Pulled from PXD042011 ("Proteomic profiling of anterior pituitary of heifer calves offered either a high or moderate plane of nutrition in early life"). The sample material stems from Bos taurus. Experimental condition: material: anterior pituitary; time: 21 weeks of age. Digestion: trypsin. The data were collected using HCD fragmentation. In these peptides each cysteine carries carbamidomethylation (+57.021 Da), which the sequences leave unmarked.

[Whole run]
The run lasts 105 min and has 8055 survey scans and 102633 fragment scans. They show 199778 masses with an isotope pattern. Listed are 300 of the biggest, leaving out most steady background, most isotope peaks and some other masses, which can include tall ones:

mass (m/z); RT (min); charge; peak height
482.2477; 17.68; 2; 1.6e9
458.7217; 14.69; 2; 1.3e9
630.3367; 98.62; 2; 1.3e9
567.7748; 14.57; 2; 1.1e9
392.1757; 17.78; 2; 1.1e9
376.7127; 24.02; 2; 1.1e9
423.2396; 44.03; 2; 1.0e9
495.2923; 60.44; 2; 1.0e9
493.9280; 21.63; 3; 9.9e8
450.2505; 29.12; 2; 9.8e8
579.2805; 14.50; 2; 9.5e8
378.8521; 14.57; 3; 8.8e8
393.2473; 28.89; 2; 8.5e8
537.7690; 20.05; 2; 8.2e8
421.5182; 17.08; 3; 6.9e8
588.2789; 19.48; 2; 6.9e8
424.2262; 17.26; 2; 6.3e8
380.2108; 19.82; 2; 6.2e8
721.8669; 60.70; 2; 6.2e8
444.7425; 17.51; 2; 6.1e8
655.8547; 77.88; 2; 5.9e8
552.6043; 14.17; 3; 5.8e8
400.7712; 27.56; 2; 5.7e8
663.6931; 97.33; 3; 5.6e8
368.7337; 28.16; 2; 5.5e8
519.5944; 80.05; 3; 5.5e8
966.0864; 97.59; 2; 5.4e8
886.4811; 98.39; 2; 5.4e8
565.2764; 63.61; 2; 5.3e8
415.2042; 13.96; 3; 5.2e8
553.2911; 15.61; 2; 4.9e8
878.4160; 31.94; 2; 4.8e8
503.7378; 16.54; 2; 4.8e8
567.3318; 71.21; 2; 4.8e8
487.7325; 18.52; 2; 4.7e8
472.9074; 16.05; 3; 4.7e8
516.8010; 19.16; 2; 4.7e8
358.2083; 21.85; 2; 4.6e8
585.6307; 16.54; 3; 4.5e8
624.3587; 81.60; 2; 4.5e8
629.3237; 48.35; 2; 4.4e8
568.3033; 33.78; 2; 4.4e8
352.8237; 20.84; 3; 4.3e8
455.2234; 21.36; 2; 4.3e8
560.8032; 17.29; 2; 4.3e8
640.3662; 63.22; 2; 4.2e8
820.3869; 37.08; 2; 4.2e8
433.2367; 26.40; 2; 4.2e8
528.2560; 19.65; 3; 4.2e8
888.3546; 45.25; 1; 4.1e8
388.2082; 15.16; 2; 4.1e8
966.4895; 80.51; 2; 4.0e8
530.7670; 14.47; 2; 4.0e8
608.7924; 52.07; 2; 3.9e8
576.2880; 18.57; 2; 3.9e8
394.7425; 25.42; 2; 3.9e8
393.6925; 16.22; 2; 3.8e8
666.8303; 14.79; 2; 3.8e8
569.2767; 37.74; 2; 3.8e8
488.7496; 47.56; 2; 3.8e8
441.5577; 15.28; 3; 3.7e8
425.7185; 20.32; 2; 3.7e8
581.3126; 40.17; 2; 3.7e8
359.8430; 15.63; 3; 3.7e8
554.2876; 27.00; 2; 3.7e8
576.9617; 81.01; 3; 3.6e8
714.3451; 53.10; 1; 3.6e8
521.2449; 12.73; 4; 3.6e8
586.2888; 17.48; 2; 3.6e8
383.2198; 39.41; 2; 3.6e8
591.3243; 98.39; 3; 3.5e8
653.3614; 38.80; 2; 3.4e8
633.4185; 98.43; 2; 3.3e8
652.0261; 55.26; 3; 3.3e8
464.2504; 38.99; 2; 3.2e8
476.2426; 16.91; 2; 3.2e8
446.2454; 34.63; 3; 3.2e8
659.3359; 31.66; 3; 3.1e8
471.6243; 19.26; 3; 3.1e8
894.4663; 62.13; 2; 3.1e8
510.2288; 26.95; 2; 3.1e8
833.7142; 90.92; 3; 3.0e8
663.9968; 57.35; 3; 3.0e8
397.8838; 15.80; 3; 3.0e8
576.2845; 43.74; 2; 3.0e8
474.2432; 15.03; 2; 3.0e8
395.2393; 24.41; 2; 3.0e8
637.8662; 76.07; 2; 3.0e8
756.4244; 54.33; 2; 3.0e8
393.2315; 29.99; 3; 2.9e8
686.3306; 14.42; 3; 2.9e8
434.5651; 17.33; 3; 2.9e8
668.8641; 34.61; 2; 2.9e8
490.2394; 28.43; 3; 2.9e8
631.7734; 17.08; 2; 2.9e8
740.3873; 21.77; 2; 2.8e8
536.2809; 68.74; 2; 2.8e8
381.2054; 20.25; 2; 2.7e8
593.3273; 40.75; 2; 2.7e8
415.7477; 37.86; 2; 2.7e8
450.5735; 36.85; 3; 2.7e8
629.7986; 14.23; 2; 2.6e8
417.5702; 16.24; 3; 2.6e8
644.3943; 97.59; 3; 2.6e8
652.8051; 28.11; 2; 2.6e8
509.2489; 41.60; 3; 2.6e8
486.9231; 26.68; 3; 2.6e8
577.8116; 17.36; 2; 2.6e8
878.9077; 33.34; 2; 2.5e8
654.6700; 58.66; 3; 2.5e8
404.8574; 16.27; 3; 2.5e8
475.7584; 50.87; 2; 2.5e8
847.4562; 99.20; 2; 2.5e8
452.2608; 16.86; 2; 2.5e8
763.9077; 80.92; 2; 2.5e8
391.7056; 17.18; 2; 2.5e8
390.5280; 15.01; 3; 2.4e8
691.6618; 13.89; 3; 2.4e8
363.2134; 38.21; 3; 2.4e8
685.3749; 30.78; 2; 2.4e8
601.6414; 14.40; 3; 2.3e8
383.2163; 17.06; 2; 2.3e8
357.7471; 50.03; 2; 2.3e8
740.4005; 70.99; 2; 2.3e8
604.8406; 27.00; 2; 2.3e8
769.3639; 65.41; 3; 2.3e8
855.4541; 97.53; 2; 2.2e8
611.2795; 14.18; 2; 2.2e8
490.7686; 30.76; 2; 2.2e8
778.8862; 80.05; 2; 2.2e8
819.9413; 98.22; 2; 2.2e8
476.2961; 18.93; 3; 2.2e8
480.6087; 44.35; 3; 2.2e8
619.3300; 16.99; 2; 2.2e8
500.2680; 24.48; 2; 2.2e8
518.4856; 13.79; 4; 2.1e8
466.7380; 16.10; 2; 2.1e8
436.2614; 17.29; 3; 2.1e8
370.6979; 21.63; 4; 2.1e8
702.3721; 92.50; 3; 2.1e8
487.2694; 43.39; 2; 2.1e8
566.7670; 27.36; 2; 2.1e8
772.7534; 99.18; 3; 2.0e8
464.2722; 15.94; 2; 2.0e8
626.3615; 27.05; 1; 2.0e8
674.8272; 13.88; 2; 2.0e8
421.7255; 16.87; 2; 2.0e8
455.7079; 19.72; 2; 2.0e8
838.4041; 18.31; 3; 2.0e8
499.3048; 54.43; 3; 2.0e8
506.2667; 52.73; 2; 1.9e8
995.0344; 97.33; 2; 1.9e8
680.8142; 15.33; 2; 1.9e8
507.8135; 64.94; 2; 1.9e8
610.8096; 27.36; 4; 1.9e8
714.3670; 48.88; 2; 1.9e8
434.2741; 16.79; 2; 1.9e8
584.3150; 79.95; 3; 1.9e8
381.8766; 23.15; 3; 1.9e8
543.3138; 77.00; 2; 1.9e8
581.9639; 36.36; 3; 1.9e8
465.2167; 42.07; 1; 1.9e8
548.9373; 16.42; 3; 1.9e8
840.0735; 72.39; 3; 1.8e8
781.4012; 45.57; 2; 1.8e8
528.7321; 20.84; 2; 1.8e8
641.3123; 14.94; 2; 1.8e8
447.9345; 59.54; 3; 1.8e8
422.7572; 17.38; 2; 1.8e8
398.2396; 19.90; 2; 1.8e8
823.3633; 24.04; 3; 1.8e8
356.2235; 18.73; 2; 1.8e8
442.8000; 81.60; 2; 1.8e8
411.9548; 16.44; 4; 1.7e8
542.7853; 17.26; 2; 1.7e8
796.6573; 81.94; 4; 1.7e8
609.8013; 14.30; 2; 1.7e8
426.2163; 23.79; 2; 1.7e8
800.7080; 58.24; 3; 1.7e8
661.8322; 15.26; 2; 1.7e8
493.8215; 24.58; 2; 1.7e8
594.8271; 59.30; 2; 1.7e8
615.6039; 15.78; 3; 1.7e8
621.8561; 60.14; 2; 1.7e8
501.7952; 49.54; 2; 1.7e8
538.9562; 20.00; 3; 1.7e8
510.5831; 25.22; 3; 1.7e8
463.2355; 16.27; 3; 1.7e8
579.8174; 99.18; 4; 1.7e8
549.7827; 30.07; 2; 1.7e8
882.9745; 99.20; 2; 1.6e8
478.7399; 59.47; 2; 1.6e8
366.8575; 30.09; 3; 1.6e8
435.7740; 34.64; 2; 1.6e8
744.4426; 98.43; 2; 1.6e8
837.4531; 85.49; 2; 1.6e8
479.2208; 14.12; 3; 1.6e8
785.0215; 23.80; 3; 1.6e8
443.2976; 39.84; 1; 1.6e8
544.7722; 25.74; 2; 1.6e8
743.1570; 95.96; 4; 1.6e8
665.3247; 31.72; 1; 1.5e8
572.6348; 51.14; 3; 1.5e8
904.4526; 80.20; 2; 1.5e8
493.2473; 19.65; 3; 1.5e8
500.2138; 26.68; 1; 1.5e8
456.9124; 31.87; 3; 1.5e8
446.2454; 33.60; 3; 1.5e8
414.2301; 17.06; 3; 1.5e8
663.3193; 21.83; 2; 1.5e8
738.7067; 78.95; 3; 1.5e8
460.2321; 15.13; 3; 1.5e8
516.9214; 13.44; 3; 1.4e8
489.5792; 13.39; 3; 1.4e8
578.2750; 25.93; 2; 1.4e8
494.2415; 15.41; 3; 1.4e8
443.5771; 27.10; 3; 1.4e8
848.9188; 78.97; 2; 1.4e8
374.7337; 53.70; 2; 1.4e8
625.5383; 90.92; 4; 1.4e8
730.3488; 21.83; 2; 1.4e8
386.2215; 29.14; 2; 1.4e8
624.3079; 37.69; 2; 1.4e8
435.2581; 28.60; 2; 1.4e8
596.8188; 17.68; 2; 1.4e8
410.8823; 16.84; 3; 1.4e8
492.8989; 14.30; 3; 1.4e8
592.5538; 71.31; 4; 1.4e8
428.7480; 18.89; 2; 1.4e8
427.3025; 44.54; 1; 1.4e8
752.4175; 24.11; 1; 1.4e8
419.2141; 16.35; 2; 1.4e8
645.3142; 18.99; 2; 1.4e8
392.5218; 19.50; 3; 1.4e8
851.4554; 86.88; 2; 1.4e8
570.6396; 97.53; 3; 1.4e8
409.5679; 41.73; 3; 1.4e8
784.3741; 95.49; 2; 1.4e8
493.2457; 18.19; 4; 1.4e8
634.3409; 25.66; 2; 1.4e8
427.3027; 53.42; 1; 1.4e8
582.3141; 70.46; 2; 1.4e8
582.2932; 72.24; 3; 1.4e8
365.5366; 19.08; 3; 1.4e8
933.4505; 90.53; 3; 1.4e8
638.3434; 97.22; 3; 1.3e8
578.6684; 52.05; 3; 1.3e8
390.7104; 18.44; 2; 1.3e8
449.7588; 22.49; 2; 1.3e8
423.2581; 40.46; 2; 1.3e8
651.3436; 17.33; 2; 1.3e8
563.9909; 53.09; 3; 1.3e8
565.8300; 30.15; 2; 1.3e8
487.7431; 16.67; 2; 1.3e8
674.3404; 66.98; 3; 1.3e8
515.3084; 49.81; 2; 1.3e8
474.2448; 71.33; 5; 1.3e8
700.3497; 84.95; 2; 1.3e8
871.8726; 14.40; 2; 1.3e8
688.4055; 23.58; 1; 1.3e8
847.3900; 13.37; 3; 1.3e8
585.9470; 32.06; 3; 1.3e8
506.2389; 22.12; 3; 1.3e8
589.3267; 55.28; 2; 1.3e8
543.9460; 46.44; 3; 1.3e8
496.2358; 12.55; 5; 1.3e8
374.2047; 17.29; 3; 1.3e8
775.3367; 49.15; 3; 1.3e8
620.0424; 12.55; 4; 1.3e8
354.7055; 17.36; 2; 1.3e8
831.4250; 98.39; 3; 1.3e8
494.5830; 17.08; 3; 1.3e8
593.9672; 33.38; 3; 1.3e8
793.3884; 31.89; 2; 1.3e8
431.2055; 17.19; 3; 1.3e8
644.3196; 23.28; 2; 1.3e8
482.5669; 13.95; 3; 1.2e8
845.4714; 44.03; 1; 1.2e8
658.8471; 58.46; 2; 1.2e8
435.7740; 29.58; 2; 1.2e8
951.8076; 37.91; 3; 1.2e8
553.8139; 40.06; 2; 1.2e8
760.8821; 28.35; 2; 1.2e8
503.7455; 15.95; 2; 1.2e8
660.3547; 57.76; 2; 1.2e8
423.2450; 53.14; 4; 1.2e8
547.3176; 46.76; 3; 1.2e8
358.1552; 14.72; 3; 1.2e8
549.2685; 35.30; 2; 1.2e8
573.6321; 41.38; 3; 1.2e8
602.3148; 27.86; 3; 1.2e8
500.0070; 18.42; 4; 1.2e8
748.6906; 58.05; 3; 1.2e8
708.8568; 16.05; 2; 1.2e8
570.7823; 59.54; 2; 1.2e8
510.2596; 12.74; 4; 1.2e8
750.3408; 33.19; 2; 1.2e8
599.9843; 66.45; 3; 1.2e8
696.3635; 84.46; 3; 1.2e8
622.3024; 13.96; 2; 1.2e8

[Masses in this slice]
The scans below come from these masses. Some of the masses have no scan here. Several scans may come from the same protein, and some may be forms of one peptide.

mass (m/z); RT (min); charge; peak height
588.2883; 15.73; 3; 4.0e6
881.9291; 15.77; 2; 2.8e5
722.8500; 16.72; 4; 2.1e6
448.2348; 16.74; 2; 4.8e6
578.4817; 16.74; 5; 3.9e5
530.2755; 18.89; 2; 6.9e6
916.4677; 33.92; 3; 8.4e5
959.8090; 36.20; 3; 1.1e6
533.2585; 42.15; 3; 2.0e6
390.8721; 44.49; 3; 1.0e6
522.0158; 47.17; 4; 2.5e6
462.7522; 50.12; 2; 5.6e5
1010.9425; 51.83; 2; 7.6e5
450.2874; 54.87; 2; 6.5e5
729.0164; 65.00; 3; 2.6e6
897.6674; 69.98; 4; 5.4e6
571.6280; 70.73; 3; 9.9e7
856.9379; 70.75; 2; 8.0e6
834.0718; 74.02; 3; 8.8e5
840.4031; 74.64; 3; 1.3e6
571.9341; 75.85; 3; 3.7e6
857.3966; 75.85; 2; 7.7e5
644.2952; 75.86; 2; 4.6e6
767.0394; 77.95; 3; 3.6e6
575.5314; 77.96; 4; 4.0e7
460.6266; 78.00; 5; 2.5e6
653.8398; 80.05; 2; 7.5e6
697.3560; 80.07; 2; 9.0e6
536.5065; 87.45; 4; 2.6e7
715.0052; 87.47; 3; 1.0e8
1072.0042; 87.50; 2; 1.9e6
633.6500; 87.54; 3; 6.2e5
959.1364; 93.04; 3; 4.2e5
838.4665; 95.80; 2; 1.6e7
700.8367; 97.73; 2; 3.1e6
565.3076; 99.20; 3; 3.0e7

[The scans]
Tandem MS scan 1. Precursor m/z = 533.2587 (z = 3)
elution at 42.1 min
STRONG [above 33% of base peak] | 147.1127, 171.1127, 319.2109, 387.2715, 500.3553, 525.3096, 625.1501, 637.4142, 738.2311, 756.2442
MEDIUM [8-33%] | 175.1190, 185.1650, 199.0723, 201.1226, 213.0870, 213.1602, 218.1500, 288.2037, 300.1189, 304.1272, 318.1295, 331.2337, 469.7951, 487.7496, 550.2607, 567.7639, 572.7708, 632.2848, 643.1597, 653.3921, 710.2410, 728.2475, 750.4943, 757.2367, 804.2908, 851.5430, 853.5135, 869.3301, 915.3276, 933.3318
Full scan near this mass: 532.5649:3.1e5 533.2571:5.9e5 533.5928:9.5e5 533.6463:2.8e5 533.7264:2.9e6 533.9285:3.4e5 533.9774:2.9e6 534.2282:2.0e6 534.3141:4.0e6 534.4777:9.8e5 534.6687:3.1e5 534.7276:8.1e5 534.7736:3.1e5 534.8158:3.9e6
Assigned peaks: b2 (171.1127), y1 (175.1190), y10^2 (572.7708)
Ranking:
1. LGAPDPEFDLHGSSR, low

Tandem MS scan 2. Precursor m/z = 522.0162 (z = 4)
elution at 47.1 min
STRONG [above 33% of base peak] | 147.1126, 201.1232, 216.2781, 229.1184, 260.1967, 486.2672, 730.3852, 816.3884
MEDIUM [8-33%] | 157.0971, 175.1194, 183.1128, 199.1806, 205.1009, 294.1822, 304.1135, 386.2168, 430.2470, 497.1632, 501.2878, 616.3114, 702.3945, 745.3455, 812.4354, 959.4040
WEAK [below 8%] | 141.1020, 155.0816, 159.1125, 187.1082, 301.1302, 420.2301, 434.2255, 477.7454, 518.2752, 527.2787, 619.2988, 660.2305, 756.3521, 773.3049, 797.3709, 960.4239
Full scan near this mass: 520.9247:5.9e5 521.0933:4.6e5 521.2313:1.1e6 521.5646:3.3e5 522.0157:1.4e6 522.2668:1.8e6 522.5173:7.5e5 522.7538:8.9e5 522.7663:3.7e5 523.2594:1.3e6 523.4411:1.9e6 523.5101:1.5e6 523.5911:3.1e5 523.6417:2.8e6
Assigned peaks: y1 (147.1126), y2 (260.1967), b7^2 (434.2255), b8^2 (477.7454), b4 (486.2672), internal-HEDD (497.1632), b9-H2O^2 (518.2752), b9^2 (527.2787), y5 (619.2988), a6 (702.3945), b6 (730.3852), y6 (756.3521)
Ranking:
1. DRTLPFHSVIYHEDDIK, very high

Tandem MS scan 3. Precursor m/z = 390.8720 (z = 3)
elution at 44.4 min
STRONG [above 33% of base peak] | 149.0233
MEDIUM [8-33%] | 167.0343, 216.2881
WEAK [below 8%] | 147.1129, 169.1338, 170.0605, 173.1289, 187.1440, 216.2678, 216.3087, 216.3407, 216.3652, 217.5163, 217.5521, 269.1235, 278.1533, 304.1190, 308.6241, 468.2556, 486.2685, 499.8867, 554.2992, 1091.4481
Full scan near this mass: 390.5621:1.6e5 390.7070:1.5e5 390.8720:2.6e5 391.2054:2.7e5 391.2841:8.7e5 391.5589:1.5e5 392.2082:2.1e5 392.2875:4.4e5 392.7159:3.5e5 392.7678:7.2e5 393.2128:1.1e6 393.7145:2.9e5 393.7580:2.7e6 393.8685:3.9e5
Assigned peaks: y1 (147.1129), b2-NH3 (269.1235), y2 (278.1533), b4-H2O (468.2556), b4 (486.2685), y4 (554.2992)
Ranking:
1. ERLSMYLMK, very high

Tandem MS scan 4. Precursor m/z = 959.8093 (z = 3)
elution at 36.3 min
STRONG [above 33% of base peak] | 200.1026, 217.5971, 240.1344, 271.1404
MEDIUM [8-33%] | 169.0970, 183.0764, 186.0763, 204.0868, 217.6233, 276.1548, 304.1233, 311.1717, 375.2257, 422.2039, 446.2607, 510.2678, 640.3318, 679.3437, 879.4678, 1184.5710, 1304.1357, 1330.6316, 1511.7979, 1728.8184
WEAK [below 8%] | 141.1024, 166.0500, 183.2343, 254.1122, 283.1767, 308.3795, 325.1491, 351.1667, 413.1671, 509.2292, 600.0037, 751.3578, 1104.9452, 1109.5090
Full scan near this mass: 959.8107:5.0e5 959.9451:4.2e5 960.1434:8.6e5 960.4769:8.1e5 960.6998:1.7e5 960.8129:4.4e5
Assigned peaks: internal-AP-CO (141.1024), internal-AP (169.0970), b2-NH3 (183.0764), b2 (200.1026), internal-APA (240.1344), b3-NH3 (254.1122), b3 (271.1404), y2 (276.1548), internal-APAA (311.1717), b4-NH3 (351.1667), y3 (375.2257), internal-PADE (413.1671), b5-NH3 (422.2039), y4 (446.2607), b6 (510.2678), internal-PADEVK (640.3318), y23^2 (1184.5710), y26^2 (1304.1357), y13 (1330.6316), y17 (1728.8184)
Ranking:
1. AQAPAAPADEVKPAETPAAN[Deamidated]SDQTVAVKE, moderate
2. AQAPAAPADEVKPAETPAANSDQ[Deamidated]TVAVKE, very low
Too few site-determining ions to place the modification firmly.

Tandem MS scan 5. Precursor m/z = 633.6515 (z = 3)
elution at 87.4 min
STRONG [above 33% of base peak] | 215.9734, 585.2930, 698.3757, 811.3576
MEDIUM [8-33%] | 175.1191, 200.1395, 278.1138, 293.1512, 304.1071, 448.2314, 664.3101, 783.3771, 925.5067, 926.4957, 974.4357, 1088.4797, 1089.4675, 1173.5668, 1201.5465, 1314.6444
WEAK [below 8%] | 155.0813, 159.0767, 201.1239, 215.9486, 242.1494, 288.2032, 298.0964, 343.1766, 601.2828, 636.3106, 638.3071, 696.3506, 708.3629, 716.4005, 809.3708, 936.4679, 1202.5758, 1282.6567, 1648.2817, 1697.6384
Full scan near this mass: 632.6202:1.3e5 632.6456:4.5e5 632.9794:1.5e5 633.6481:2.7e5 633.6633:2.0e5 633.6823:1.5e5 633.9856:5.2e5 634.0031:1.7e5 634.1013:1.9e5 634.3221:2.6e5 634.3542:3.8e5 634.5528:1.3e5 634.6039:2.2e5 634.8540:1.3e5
Assigned peaks: a2 (159.0767), y1 (175.1191), internal-YN (278.1138), y2 (288.2032), y4^2 (293.1512), internal-HC (298.0964), b3 (343.1766), y3 (448.2314), y4 (585.2930), b10^2 (601.2828), a6 (636.3106), b6 (664.3101), y5 (698.3757), a7 (783.3771), b7 (811.3576), y7 (925.5067), b8 (974.4357), b9 (1088.4797), a10 (1173.5668), b10 (1201.5465), b11 (1314.6444)
Ranking:
1. DARYSAFYNLLHCLR, very high

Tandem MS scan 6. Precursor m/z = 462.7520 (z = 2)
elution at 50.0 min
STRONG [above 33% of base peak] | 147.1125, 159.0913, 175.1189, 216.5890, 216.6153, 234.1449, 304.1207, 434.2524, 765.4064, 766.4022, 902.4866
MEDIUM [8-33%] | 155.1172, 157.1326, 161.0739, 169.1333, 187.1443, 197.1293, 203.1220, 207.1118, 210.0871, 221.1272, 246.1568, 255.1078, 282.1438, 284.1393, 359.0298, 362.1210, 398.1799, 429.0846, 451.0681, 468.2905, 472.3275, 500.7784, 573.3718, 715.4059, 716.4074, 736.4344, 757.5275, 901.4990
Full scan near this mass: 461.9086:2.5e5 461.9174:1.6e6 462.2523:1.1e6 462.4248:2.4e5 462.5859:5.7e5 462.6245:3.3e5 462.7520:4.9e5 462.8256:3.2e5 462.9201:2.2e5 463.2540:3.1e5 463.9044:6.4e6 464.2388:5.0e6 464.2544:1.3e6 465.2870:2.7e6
Assigned peaks: a2 (161.0739), y1 (175.1189), y2 (246.1568), y4 (472.3275), y5 (573.3718), y6 (736.4344)
Ranking:
1. GMYTLLAR, high

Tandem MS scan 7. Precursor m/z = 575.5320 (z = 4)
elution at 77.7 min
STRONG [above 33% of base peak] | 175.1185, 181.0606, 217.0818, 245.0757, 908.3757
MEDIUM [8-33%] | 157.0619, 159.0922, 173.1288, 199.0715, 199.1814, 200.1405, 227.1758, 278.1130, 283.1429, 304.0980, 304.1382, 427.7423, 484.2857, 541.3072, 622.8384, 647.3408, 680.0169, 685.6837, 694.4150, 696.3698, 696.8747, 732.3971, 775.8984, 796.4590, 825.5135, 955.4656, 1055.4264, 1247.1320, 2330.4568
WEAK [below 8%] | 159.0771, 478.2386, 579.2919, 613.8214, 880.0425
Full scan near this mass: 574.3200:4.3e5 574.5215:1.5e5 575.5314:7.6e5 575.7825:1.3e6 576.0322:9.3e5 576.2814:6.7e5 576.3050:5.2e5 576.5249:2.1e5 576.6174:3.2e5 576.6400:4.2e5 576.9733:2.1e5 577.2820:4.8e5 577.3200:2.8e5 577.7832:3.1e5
Assigned peaks: internal-SA (159.0771), y1 (175.1185), internal-LL-CO (199.1814), a2 (217.0818), internal-LL (227.1758), b2 (245.0757), internal-YN (278.1130), y6^2 (427.7423), internal-ARYS (478.2386), y7^2 (484.2857), y8^2 (541.3072), y9^2 (622.8384), y15^3 (647.3408), y16^3 (685.6837), y10^2 (696.3698), y10^2 M+1 (696.8747), b8 (908.3757)
Ranking:
1. DEDARYSAFYNLLHCLRR, high

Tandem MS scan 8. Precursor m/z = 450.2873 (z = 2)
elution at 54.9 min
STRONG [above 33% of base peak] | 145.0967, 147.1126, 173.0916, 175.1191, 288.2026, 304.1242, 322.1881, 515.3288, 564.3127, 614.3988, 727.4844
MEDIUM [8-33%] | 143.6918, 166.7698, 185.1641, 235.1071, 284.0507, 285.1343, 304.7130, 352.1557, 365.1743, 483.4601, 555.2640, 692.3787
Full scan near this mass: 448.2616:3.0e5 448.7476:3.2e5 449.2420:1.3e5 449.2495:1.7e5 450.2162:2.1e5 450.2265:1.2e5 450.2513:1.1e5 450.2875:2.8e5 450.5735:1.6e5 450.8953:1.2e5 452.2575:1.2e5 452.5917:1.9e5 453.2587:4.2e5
Assigned peaks: a2 (145.0967), b2 (173.0916), y1 (175.1191), y2 (288.2026), y4 (515.3288), y5 (614.3988), y6 (727.4844)
Ranking:
1. TAIVNILR, very high

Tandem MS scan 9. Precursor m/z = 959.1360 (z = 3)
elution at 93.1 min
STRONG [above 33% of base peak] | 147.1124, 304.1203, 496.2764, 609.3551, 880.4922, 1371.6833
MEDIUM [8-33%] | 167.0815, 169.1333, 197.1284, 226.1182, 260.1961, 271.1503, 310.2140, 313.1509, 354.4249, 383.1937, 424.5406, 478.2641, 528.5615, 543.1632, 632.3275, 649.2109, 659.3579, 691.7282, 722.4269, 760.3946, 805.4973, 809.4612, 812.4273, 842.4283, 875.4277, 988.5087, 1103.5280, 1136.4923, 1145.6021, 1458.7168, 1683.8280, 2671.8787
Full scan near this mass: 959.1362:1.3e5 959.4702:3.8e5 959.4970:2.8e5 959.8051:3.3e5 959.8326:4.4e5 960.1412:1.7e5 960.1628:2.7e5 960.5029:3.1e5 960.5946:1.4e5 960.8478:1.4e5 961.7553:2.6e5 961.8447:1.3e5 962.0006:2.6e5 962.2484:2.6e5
Assigned peaks: y1 (147.1124), y2 (260.1961), b2 (271.1503), internal-TGPG (313.1509), y7 (659.3579), b6 (722.4269), y8 (760.3946), b7 (809.4612), y9 (875.4277), b8 (880.4922), y10 (988.5087), y11 (1103.5280)
Ranking:
1. RNPQLLSAPSFSLDDMDLDTGPGGMLK, high

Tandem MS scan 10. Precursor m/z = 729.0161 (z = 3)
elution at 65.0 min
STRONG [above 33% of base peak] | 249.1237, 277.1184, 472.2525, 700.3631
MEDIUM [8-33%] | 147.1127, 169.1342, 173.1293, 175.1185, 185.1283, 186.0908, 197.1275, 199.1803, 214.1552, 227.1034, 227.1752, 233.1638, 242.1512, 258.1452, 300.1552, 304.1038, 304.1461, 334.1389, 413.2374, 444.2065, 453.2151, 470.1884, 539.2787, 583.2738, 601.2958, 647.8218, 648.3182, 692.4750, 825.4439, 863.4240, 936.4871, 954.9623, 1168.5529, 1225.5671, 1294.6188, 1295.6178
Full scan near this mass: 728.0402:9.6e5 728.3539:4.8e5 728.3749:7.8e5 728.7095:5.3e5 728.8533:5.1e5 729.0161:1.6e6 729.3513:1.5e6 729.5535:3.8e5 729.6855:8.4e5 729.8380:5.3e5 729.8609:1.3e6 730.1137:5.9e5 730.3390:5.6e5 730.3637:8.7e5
Assigned peaks: y1 (175.1185), internal-IQ-CO (214.1552), internal-EP (227.1034), internal-IQ (242.1512), a2 (249.1237), b2 (277.1184), b3 (334.1389), y4 (472.2525), y5-H2O (583.2738), y5 (601.2958), y6 (700.3631), y7 (863.4240), y17^2 (954.9623), y10 (1168.5529), y11 (1225.5671)
Ranking:
1. FEGFIQTHGGTFYVEPAER, very high

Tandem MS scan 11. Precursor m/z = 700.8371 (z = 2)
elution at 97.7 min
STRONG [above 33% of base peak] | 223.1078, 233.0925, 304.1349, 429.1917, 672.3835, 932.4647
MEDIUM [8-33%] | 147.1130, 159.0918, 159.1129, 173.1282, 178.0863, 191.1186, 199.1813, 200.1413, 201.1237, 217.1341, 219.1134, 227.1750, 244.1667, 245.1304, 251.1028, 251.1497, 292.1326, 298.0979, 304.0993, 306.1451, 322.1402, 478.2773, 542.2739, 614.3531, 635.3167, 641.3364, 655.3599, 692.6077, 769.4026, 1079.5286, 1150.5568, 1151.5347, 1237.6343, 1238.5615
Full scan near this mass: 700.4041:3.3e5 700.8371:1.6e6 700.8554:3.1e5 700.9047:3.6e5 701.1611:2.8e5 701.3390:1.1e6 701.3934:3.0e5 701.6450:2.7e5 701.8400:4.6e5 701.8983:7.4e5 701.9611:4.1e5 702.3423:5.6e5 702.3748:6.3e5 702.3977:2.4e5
Assigned peaks: internal-AF-CO (191.1186), internal-LL-CO (199.1813), internal-AF (219.1134), a2 (223.1078), internal-LL (227.1750), b2-H2O (233.0925), b2 (251.1028), internal-LH (251.1497), y2 (292.1326), internal-HC (298.0979), internal-SAF (306.1451), b3 (322.1402), y3 (429.1917), internal-NLLH (478.2773), y4 (542.2739), y5 (655.3599), y6 (769.4026), y7 (932.4647), y8 (1079.5286)
Ranking:
1. YSAFYNLLHCL, very high

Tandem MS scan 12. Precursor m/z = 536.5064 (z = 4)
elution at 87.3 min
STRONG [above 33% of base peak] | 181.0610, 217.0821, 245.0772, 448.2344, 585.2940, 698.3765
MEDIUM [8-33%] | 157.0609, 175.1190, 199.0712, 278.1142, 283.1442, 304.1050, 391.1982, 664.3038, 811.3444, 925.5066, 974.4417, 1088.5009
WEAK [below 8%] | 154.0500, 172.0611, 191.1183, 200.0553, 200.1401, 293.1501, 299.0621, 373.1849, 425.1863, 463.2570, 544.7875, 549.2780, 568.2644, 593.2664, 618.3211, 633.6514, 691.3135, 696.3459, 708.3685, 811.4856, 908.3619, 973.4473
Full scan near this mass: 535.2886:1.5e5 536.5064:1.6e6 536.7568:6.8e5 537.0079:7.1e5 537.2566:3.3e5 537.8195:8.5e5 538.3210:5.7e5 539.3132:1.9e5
Relative to scan 7, this peptide measures about 156.10 Da lighter. Shared peaks include that scan's b2 and y1. Shifted by that mass, divided by the ion's charge: scan 7's y8^2 to 463.2570 (y7^2 here), y9^2 to 544.7875 (y8^2 here), y10^2 to 618.3211 (y9^2 here), y16^3 to 633.6514 (y15^3 here).
Assigned peaks: y1 (175.1190), a2 (217.0821), b2 (245.0772), internal-YN (278.1142), y4^2 (293.1501), internal-YNL (391.1982), y3 (448.2344), y7^2 (463.2570), y8^2 (544.7875), y4-NH3 (568.2644), y4 (585.2940), y9^2 (618.3211), y15^3 (633.6514), y5 (698.3765), y7 (925.5066)
Ranking:
1. DEDARYSAFYNLLHCLR, very high

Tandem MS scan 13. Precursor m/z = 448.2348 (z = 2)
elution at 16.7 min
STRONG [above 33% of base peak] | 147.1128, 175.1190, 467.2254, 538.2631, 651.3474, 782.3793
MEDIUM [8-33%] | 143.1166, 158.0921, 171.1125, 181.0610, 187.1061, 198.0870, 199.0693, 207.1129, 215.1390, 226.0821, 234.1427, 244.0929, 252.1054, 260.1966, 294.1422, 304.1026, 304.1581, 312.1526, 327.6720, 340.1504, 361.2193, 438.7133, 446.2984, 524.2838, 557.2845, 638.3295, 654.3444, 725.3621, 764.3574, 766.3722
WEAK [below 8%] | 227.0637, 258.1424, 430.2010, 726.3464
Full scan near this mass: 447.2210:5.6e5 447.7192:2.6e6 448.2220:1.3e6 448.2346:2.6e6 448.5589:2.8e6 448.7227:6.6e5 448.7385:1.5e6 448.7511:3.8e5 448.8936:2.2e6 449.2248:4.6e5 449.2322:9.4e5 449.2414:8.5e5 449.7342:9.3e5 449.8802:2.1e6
Assigned peaks: a2 (143.1166), y1-NH3 (158.0921), b2 (171.1125), y1 (175.1190), b3 (258.1424), y3 (361.2193), y4 (524.2838), y5 (638.3295), y6 (725.3621), y7 (782.3793)
Ranking:
1. IGSNYSVR, very high

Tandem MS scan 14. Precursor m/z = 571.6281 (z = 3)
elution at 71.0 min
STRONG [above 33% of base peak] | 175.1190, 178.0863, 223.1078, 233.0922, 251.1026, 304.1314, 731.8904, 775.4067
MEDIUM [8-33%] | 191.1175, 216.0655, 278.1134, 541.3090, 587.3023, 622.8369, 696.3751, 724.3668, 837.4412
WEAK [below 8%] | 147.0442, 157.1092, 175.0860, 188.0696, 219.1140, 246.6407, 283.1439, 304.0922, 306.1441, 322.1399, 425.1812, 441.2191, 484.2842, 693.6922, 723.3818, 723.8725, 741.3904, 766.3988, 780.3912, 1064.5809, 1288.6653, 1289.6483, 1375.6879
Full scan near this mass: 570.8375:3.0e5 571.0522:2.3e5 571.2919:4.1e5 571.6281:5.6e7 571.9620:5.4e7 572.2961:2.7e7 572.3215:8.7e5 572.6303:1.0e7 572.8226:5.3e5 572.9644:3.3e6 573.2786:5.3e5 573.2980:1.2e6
Compared with scan 11, this peptide measures about 312.20 Da heavier. Recurring here: that scan's b2 and b3. Moved by the same mass: scan 11's y3 to 741.3904 (y5 here).
Assigned peaks: y1-H2O (157.1092), y1 (175.1190), internal-AF-CO (191.1175), internal-AF (219.1140), a2 (223.1078), b2-H2O (233.0922), b2 (251.1026), internal-YN (278.1134), b3-H2O (304.1314), internal-SAF (306.1441), b3 (322.1399), internal-FYN (425.1812), y7^2 (484.2842), y8^2 (541.3090), y4-NH3 (587.3023), y9^2 (622.8369), y10^2 (696.3751), y11-NH3^2 (723.3818), y5-NH3 (724.3668), y11^2 (731.8904), y5 (741.3904), y12-H2O^2 (766.3988), y12^2 (775.4067), y8-NH3 (1064.5809)
Ranking:
1. YSAFYNLLHCLRR, very high

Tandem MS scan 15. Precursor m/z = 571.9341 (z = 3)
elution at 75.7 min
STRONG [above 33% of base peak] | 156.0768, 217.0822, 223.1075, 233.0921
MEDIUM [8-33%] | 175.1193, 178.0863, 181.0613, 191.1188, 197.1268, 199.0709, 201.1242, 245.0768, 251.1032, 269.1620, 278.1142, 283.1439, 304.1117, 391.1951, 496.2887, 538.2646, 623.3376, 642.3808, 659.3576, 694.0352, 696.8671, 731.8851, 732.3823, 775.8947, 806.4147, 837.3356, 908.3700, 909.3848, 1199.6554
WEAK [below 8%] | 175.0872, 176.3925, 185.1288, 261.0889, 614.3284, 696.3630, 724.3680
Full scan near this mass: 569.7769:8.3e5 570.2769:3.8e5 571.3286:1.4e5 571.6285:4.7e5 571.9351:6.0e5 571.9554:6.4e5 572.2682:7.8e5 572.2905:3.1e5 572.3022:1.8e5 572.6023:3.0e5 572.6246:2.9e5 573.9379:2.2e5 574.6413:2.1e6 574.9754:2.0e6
Compared with scan 12, the neutral mass is about 429.22 Da lighter. Recurring here: scan 12's b2. Shifted by that mass: that scan's y4 to 156.0768 (y1 here), y5 to 269.1620 (y2 here), y7 to 496.2887 (y4 here).
Assigned peaks: y1 (156.0768), a2 (217.0822), b2 (245.0768), y2 (269.1620), internal-YNL (391.1951), y4 (496.2887), internal-FYNL (538.2646), y5 (659.3576), y6 (806.4147), b7 (837.3356), b8 (908.3700)
Ranking:
1. DEDARYSAFYNLLH, very high

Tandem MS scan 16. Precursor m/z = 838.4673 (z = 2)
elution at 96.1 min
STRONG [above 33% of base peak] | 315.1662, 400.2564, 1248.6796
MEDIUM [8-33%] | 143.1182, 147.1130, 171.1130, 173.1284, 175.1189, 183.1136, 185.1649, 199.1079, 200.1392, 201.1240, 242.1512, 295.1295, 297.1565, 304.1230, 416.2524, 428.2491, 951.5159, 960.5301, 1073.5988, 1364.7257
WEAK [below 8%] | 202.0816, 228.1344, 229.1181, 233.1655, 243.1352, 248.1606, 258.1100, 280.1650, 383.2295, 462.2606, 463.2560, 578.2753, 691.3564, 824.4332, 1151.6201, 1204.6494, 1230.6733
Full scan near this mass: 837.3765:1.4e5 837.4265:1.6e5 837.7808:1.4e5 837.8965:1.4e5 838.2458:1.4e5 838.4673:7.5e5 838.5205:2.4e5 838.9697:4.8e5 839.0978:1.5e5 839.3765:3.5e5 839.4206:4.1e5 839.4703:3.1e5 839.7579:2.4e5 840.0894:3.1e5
Assigned peaks: y1 (147.1130), a2 (173.1284), b2-H2O (183.1136), internal-NI-CO (200.1392), b2 (201.1240), internal-SN (202.0816), internal-NI (228.1344), internal-LD (229.1181), b3-H2O (297.1565), b3 (315.1662), a4 (400.2564), b4 (428.2491), y5 (463.2560), y6 (578.2753), y7 (691.3564), y9 (951.5159), y11 (1151.6201), y12-H2O (1230.6733), y12 (1248.6796)
Ranking:
1. ISNIPSLIFLDATSGK, very high

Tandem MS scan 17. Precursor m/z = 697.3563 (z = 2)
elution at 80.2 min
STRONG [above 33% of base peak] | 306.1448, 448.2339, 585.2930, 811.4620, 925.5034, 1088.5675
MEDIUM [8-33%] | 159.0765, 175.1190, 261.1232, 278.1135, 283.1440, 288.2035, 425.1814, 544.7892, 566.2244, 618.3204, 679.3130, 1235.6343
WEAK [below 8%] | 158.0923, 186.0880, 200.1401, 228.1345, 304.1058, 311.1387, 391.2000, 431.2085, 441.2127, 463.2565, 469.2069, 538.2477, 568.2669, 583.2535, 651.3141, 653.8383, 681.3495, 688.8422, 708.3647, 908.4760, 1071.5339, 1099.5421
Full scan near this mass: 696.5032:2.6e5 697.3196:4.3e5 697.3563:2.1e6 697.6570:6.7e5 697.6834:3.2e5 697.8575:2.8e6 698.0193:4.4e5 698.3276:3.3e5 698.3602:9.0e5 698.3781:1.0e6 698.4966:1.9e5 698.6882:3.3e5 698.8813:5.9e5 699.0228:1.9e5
Against scan 5, the neutral mass is about 505.23 Da lighter. Shared peaks include scan 5's y1, y2, y3, y4 and y7. Shifted by that mass: that scan's b6 to 159.0765 (b2 here), b8 to 469.2069 (b4 here), b9 to 583.2535 (b5 here).
Assigned peaks: y1-NH3 (158.0923), b2 (159.0765), y1 (175.1190), internal-NL-CO (200.1401), internal-NL (228.1345), internal-YN (278.1135), internal-FY-CO (283.1440), y2 (288.2035), b3 (306.1448), internal-FY (311.1387), internal-YNL (391.2000), internal-FYN (425.1814), y3-NH3 (431.2085), a4 (441.2127), y3 (448.2339), y7^2 (463.2565), b4 (469.2069), y8^2 (544.7892), b5-NH3 (566.2244), y4-NH3 (568.2669), b5 (583.2535), y4 (585.2930), y9^2 (618.3204), y10^2 (653.8383), b6-NH3 (679.3130), y5-NH3 (681.3495), p-NH3^2 (688.8422), y6 (811.4620), y7-NH3 (908.4760), y7 (925.5034), y8-NH3 (1071.5339), y8 (1088.5675), y9 (1235.6343)
Ranking:
1. SAFYNLLHCLR, very high

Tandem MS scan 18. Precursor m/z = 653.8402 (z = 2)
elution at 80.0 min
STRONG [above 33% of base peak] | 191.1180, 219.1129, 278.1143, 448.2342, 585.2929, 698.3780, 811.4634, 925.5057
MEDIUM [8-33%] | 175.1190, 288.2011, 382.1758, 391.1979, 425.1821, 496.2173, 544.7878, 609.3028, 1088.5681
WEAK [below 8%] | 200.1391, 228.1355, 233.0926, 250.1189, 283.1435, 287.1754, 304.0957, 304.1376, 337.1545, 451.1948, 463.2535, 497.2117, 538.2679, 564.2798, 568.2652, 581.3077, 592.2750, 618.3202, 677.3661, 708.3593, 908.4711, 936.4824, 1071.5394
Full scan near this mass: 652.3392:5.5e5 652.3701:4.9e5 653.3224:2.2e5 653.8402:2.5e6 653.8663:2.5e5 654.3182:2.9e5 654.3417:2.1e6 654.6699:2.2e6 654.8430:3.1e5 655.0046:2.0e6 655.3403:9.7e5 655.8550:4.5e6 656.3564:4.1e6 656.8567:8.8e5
Relative to scan 17, the neutral mass is about 87.03 Da lighter. The two peak together, so the shorter may have broken off the longer in the ion source. The peaks in common include that scan's y3, y4, y6, y7, y7^2, y8, y8^2 and y9^2. Shifted by that mass: that scan's b3 to 219.1129 (b2 here), b4 to 382.1758 (b3 here), b5 to 496.2173 (b4 here).
Assigned peaks: y1 (175.1190), a2 (191.1180), internal-NL-CO (200.1391), b2 (219.1129), internal-NL (228.1355), internal-YN-CO (250.1189), internal-YN (278.1143), y2 (288.2011), b3 (382.1758), internal-YNL (391.1979), internal-FYN (425.1821), y3 (448.2342), y7^2 (463.2535), b4 (496.2173), internal-FYNL (538.2679), y8^2 (544.7878), y4-NH3 (568.2652), a5 (581.3077), y4 (585.2929), b5-NH3 (592.2750), b5 (609.3028), y9^2 (618.3202), y5 (698.3780), y6 (811.4634), y7-NH3 (908.4711), y7 (925.5057), y8-NH3 (1071.5394), y8 (1088.5681)
Ranking:
1. AFYNLLHCLR, very high

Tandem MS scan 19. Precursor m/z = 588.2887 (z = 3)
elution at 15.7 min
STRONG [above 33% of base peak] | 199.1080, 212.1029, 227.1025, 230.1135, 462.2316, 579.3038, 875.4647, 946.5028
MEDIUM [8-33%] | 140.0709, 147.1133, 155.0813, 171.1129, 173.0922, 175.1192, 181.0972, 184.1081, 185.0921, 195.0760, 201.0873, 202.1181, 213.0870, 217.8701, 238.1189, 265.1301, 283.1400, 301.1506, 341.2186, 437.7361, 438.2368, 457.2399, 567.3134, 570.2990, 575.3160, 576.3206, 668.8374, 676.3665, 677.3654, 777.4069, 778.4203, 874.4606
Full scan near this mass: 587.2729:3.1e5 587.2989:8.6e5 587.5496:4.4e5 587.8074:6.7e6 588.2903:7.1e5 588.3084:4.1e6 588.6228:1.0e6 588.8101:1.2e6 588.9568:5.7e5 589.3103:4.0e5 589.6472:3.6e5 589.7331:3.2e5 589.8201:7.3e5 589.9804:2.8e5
Assigned peaks: y1 (147.1133), y3^2 (171.1129), a2 (173.0922), b2 (201.0873), y3 (341.2186), y5 (567.3134), y13^2 (668.8374)
Ranking:
1. AEPEPTEGAEGKPEPPK, high

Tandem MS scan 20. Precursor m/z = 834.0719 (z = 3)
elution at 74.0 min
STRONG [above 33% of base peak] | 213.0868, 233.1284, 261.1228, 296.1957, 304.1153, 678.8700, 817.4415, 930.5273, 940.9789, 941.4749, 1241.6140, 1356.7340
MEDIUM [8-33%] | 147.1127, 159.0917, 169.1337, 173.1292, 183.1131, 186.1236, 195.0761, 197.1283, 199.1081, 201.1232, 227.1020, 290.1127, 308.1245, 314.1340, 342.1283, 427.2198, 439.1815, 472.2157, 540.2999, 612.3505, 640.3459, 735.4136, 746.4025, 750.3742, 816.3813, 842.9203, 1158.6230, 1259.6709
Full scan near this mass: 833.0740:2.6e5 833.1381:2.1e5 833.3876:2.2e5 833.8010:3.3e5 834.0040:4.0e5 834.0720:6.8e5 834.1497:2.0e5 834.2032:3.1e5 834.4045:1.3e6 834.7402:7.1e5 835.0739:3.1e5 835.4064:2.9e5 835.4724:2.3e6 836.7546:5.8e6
Assigned peaks: Imm-W (159.0917), b2-H2O (213.0868), b3-H2O (342.1283), b4-H2O (439.1815), y4 (472.2157), internal-PVWSGL (640.3459), b7 (816.3813), y15^2 (842.9203), y17^2 (940.9789), y17^2 M+1 (941.4749), y11 (1241.6140)
Ranking:
1. ETEPYPVWSGLPSLQTKDED[Dehydrated]AR, very low
2. ETEPYPVWSGLPSLQTKDE[Dehydrated]DAR, very low
Too few site-determining ions to place the modification firmly.

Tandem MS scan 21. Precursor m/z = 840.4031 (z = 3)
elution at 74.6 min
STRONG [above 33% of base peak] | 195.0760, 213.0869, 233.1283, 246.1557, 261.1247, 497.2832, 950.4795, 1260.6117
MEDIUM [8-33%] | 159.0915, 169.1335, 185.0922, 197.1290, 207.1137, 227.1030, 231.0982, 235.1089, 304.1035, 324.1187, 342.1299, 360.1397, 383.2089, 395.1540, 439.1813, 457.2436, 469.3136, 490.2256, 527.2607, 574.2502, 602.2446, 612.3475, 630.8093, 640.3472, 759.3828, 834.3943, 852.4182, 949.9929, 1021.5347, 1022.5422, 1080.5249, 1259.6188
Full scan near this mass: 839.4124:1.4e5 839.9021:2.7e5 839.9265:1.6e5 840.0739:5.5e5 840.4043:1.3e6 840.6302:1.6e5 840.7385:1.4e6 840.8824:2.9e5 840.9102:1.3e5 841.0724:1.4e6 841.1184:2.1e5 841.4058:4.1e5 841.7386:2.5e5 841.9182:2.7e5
Assigned peaks: Imm-W (159.0915), internal-PV-CO (169.1335), internal-PS (185.0922), internal-PV (197.1290), b2-H2O (213.0869), internal-EP (227.1030), b2 (231.0982), internal-PY-CO (233.1283), y2 (246.1557), internal-PY (261.1247), b3-H2O (342.1299), b3 (360.1397), internal-PVW (383.2089), b4-H2O (439.1813), internal-PYPV (457.2436), y4 (490.2256), internal-PVWSG (527.2607), b5-H2O (602.2446), y11^2 (630.8093), internal-PVWSGL (640.3472), y14^2 (759.3828), y7 (834.3943), y15^2 (852.4182), y17^2 (950.4795), y19^2 (1080.5249), b11 (1259.6188), y11 (1260.6117)
Ranking:
1. ETEPYPVWSGLPSLQ[Deamidated]TKDEDAR, high

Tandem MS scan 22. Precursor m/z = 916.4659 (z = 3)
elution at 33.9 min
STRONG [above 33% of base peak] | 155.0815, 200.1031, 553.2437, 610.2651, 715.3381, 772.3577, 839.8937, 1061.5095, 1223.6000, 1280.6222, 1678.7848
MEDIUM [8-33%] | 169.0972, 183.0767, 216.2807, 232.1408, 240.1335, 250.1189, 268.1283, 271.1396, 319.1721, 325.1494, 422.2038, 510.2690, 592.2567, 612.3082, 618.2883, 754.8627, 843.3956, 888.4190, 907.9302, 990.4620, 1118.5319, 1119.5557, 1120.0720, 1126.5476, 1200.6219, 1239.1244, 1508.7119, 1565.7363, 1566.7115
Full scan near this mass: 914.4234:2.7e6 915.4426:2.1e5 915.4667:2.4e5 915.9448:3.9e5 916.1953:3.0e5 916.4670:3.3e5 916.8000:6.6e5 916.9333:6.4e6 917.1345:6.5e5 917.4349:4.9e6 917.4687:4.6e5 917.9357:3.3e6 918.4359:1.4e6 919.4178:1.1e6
Assigned peaks: b2-NH3 (183.0767), b2 (200.1031), b3 (271.1396), b5-NH3 (422.2038), b6 (510.2690), y22^2 (1119.5557), y12 (1200.6219), y25^2 (1239.1244)
Ranking:
1. AQAPAAPADEVKPAETPAANSDQTVAVK, low

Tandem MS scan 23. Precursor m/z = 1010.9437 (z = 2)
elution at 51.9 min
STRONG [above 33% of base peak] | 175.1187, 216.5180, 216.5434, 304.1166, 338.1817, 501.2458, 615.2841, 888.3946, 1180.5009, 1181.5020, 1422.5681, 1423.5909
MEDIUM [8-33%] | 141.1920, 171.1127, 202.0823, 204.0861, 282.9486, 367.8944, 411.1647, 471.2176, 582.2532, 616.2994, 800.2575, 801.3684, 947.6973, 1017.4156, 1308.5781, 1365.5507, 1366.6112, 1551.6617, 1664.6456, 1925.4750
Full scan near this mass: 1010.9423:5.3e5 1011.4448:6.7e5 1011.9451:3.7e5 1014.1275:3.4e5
Assigned peaks: b2 (171.1127), y1 (175.1187), y2 (338.1817), b5 (471.2176), y3 (501.2458), b6-NH3 (582.2532), y4 (615.2841), y5 (801.3684), y6 (888.3946), y8 (1180.5009), y8 M+1 (1181.5020), y9 (1308.5781)
Ranking:
1. GLADNQGGQYESWNYYR, very high

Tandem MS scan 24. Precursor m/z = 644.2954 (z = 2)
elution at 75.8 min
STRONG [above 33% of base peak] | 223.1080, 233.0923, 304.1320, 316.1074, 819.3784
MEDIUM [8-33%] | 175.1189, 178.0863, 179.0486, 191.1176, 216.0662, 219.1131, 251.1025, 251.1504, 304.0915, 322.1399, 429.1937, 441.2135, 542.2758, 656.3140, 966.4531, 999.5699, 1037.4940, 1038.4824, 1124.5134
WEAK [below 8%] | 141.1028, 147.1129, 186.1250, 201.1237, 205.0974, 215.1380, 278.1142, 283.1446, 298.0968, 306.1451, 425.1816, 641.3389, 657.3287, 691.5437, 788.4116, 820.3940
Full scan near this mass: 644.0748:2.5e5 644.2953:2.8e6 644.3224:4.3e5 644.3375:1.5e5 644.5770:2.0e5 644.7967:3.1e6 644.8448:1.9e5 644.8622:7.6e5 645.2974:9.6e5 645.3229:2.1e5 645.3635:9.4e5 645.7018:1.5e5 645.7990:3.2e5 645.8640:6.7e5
Against scan 11, this peptide measures about 113.08 Da lighter. Recurring here: scan 11's b2 and b3. Moved by the same mass: that scan's y2 to 179.0486 (y1 here), y3 to 316.1074 (y2 here), y4 to 429.1937 (y3 here), y5 to 542.2758 (y4 here), y6 to 656.3140 (y5 here).
Assigned peaks: y1 (179.0486), internal-AF-CO (191.1176), internal-AF (219.1131), a2 (223.1080), b2-H2O (233.0923), b2 (251.1025), internal-LH (251.1504), internal-YN (278.1142), y2-H2O (298.0968), b3-H2O (304.1320), internal-SAF (306.1451), y2 (316.1074), b3 (322.1399), internal-FYN (425.1816), y3 (429.1937), y4 (542.2758), y5 (656.3140), y6 (819.3784), y7 (966.4531), y8 (1037.4940), y9 (1124.5134)
Ranking:
1. YSAFYNLLHC, very high

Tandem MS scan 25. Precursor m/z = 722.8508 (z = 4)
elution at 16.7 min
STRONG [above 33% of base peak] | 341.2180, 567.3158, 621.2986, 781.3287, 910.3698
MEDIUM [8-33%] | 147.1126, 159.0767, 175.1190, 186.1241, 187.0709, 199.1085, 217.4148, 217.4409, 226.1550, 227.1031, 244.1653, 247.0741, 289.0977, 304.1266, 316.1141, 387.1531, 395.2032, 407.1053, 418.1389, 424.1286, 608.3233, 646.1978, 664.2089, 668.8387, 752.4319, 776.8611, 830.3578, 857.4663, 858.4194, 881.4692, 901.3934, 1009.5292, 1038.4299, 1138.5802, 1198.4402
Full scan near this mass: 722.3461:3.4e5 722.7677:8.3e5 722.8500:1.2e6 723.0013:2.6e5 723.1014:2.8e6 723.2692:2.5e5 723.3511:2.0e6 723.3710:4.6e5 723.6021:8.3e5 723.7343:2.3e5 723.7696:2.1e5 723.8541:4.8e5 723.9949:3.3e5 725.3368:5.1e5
Relative to scan 19, the neutral mass is about 1125.53 Da heavier. Recurring here: scan 19's y1, y3, y5 and y13^2.
Assigned peaks: y1 (147.1126), a2 (159.0767), internal-GK (186.1241), b2 (187.0709), internal-PT (199.1085), y2-H2O (226.1550), internal-EP (227.1031), y2 (244.1653), b3 (316.1141), y3 (341.2180), b4 (387.1531), y5 (567.3158), y13^2 (668.8387), y7 (752.4319), b15^2 (776.8611), b8 (830.3578), y25^3 (858.4194), y8 (881.4692), b9 (901.3934), y10 (1009.5292), y11 (1138.5802)
Ranking:
1. DAEAAKEDAPKAEPEPTEGAEGKPEPPK, very high
Likely co-fragmented peptide: MDCQECPEGYR (2+, m/z 722.77): y1 (175.1190), b2 (247.0741), y3 (395.2032), b3 (407.1053), y5 (621.2986), b5 (664.2089), y6 (781.3287), y7 (910.3698), y8 (1038.4299)

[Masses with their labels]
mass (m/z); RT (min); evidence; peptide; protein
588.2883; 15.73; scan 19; AEPEPTEGAEGKPEPPK; BASP1
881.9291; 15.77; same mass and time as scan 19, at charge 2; AEPEPTEGAEGKPEPPK; BASP1
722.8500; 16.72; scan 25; DAEAAKEDAPKAEPEPTEGAEGKPEPPK; BASP1
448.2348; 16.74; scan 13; IGSNYSVR; SQOR
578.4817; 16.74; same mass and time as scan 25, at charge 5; DAEAAKEDAPKAEPEPTEGAEGKPEPPK; BASP1
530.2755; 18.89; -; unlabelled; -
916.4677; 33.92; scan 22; AQAPAAPADEVKPAETPAANSDQTVAVK (uncertain); BASP1, if the peptide is right
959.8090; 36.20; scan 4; AQAPAAPADEVKPAETPAAN[Deamidated]SDQTVAVKE (uncertain); BASP1, if the peptide is right
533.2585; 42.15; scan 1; LGAPDPEFDLHGSSR (uncertain); BORCS6, if the peptide is right
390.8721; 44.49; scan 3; ERLSMYLMK; SQOR
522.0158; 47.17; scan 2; DRTLPFHSVIYHEDDIK; ADAM10
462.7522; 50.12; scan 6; GMYTLLAR; BORCS6
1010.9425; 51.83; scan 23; GLADNQGGQYESWNYYR; DNAJC10
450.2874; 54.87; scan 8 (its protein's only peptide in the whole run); TAIVNILR; PARP9 (rests on one peptide)
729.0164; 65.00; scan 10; FEGFIQTHGGTFYVEPAER; ADAM10
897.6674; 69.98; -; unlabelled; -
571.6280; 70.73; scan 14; YSAFYNLLHCLRR; PRL
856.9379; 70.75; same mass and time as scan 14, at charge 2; YSAFYNLLHCLRR; PRL
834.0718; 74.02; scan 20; ETEPYPVWSGLPSLQTKDED[Dehydrated]AR (only a guess); PRL, if the peptide is right
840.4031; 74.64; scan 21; ETEPYPVWSGLPSLQ[Deamidated]TKDEDAR; PRL
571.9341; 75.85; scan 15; DEDARYSAFYNLLH; PRL
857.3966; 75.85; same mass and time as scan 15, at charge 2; DEDARYSAFYNLLH; PRL
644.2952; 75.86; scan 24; YSAFYNLLHC; PRL
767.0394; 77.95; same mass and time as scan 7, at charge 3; DEDARYSAFYNLLHCLRR; PRL
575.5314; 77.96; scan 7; DEDARYSAFYNLLHCLRR; PRL
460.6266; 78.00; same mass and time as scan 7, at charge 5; DEDARYSAFYNLLHCLRR; PRL
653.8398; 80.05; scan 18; AFYNLLHCLR; PRL
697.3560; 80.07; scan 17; SAFYNLLHCLR; PRL
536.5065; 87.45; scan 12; DEDARYSAFYNLLHCLR; PRL
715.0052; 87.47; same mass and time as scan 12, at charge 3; DEDARYSAFYNLLHCLR; PRL
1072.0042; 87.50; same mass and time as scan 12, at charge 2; DEDARYSAFYNLLHCLR; PRL
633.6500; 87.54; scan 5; DARYSAFYNLLHCLR; PRL
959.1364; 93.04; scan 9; RNPQLLSAPSFSLDDMDLDTGPGGMLK; ARHGEF16
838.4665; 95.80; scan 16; ISNIPSLIFLDATSGK; NXN
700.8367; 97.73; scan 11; YSAFYNLLHCL; PRL
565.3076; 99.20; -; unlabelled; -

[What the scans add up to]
- Scans 2 and 10: 2 peptides of Disintegrin and metalloproteinase domain-containing protein 10 (ADAM10, Q10741). These scans cover residues 124-142 and 146-162 of its 748 residues.
- Scans 3 and 13: 2 peptides of Sulfide:quinone oxidoreductase, mitochondrial (SQOR, F1MKF8). These scans cover residues 166-173 and 410-418 of its 450 residues.
- Scans 5, 7, 11, 12, 14, 15, 17, 18, 21 and 24: 10 peptides of Prolactin (PRL, P01239). These scans cover residues 173-207 of its 229 residues. Scan 20 may belong here too.
- Scans 19 and 25: 2 peptides of Brain acid soluble protein 1 (BASP1, P80724). These scans cover residues 77-104 of its 227 residues. Scans 4 and 22 may belong here too.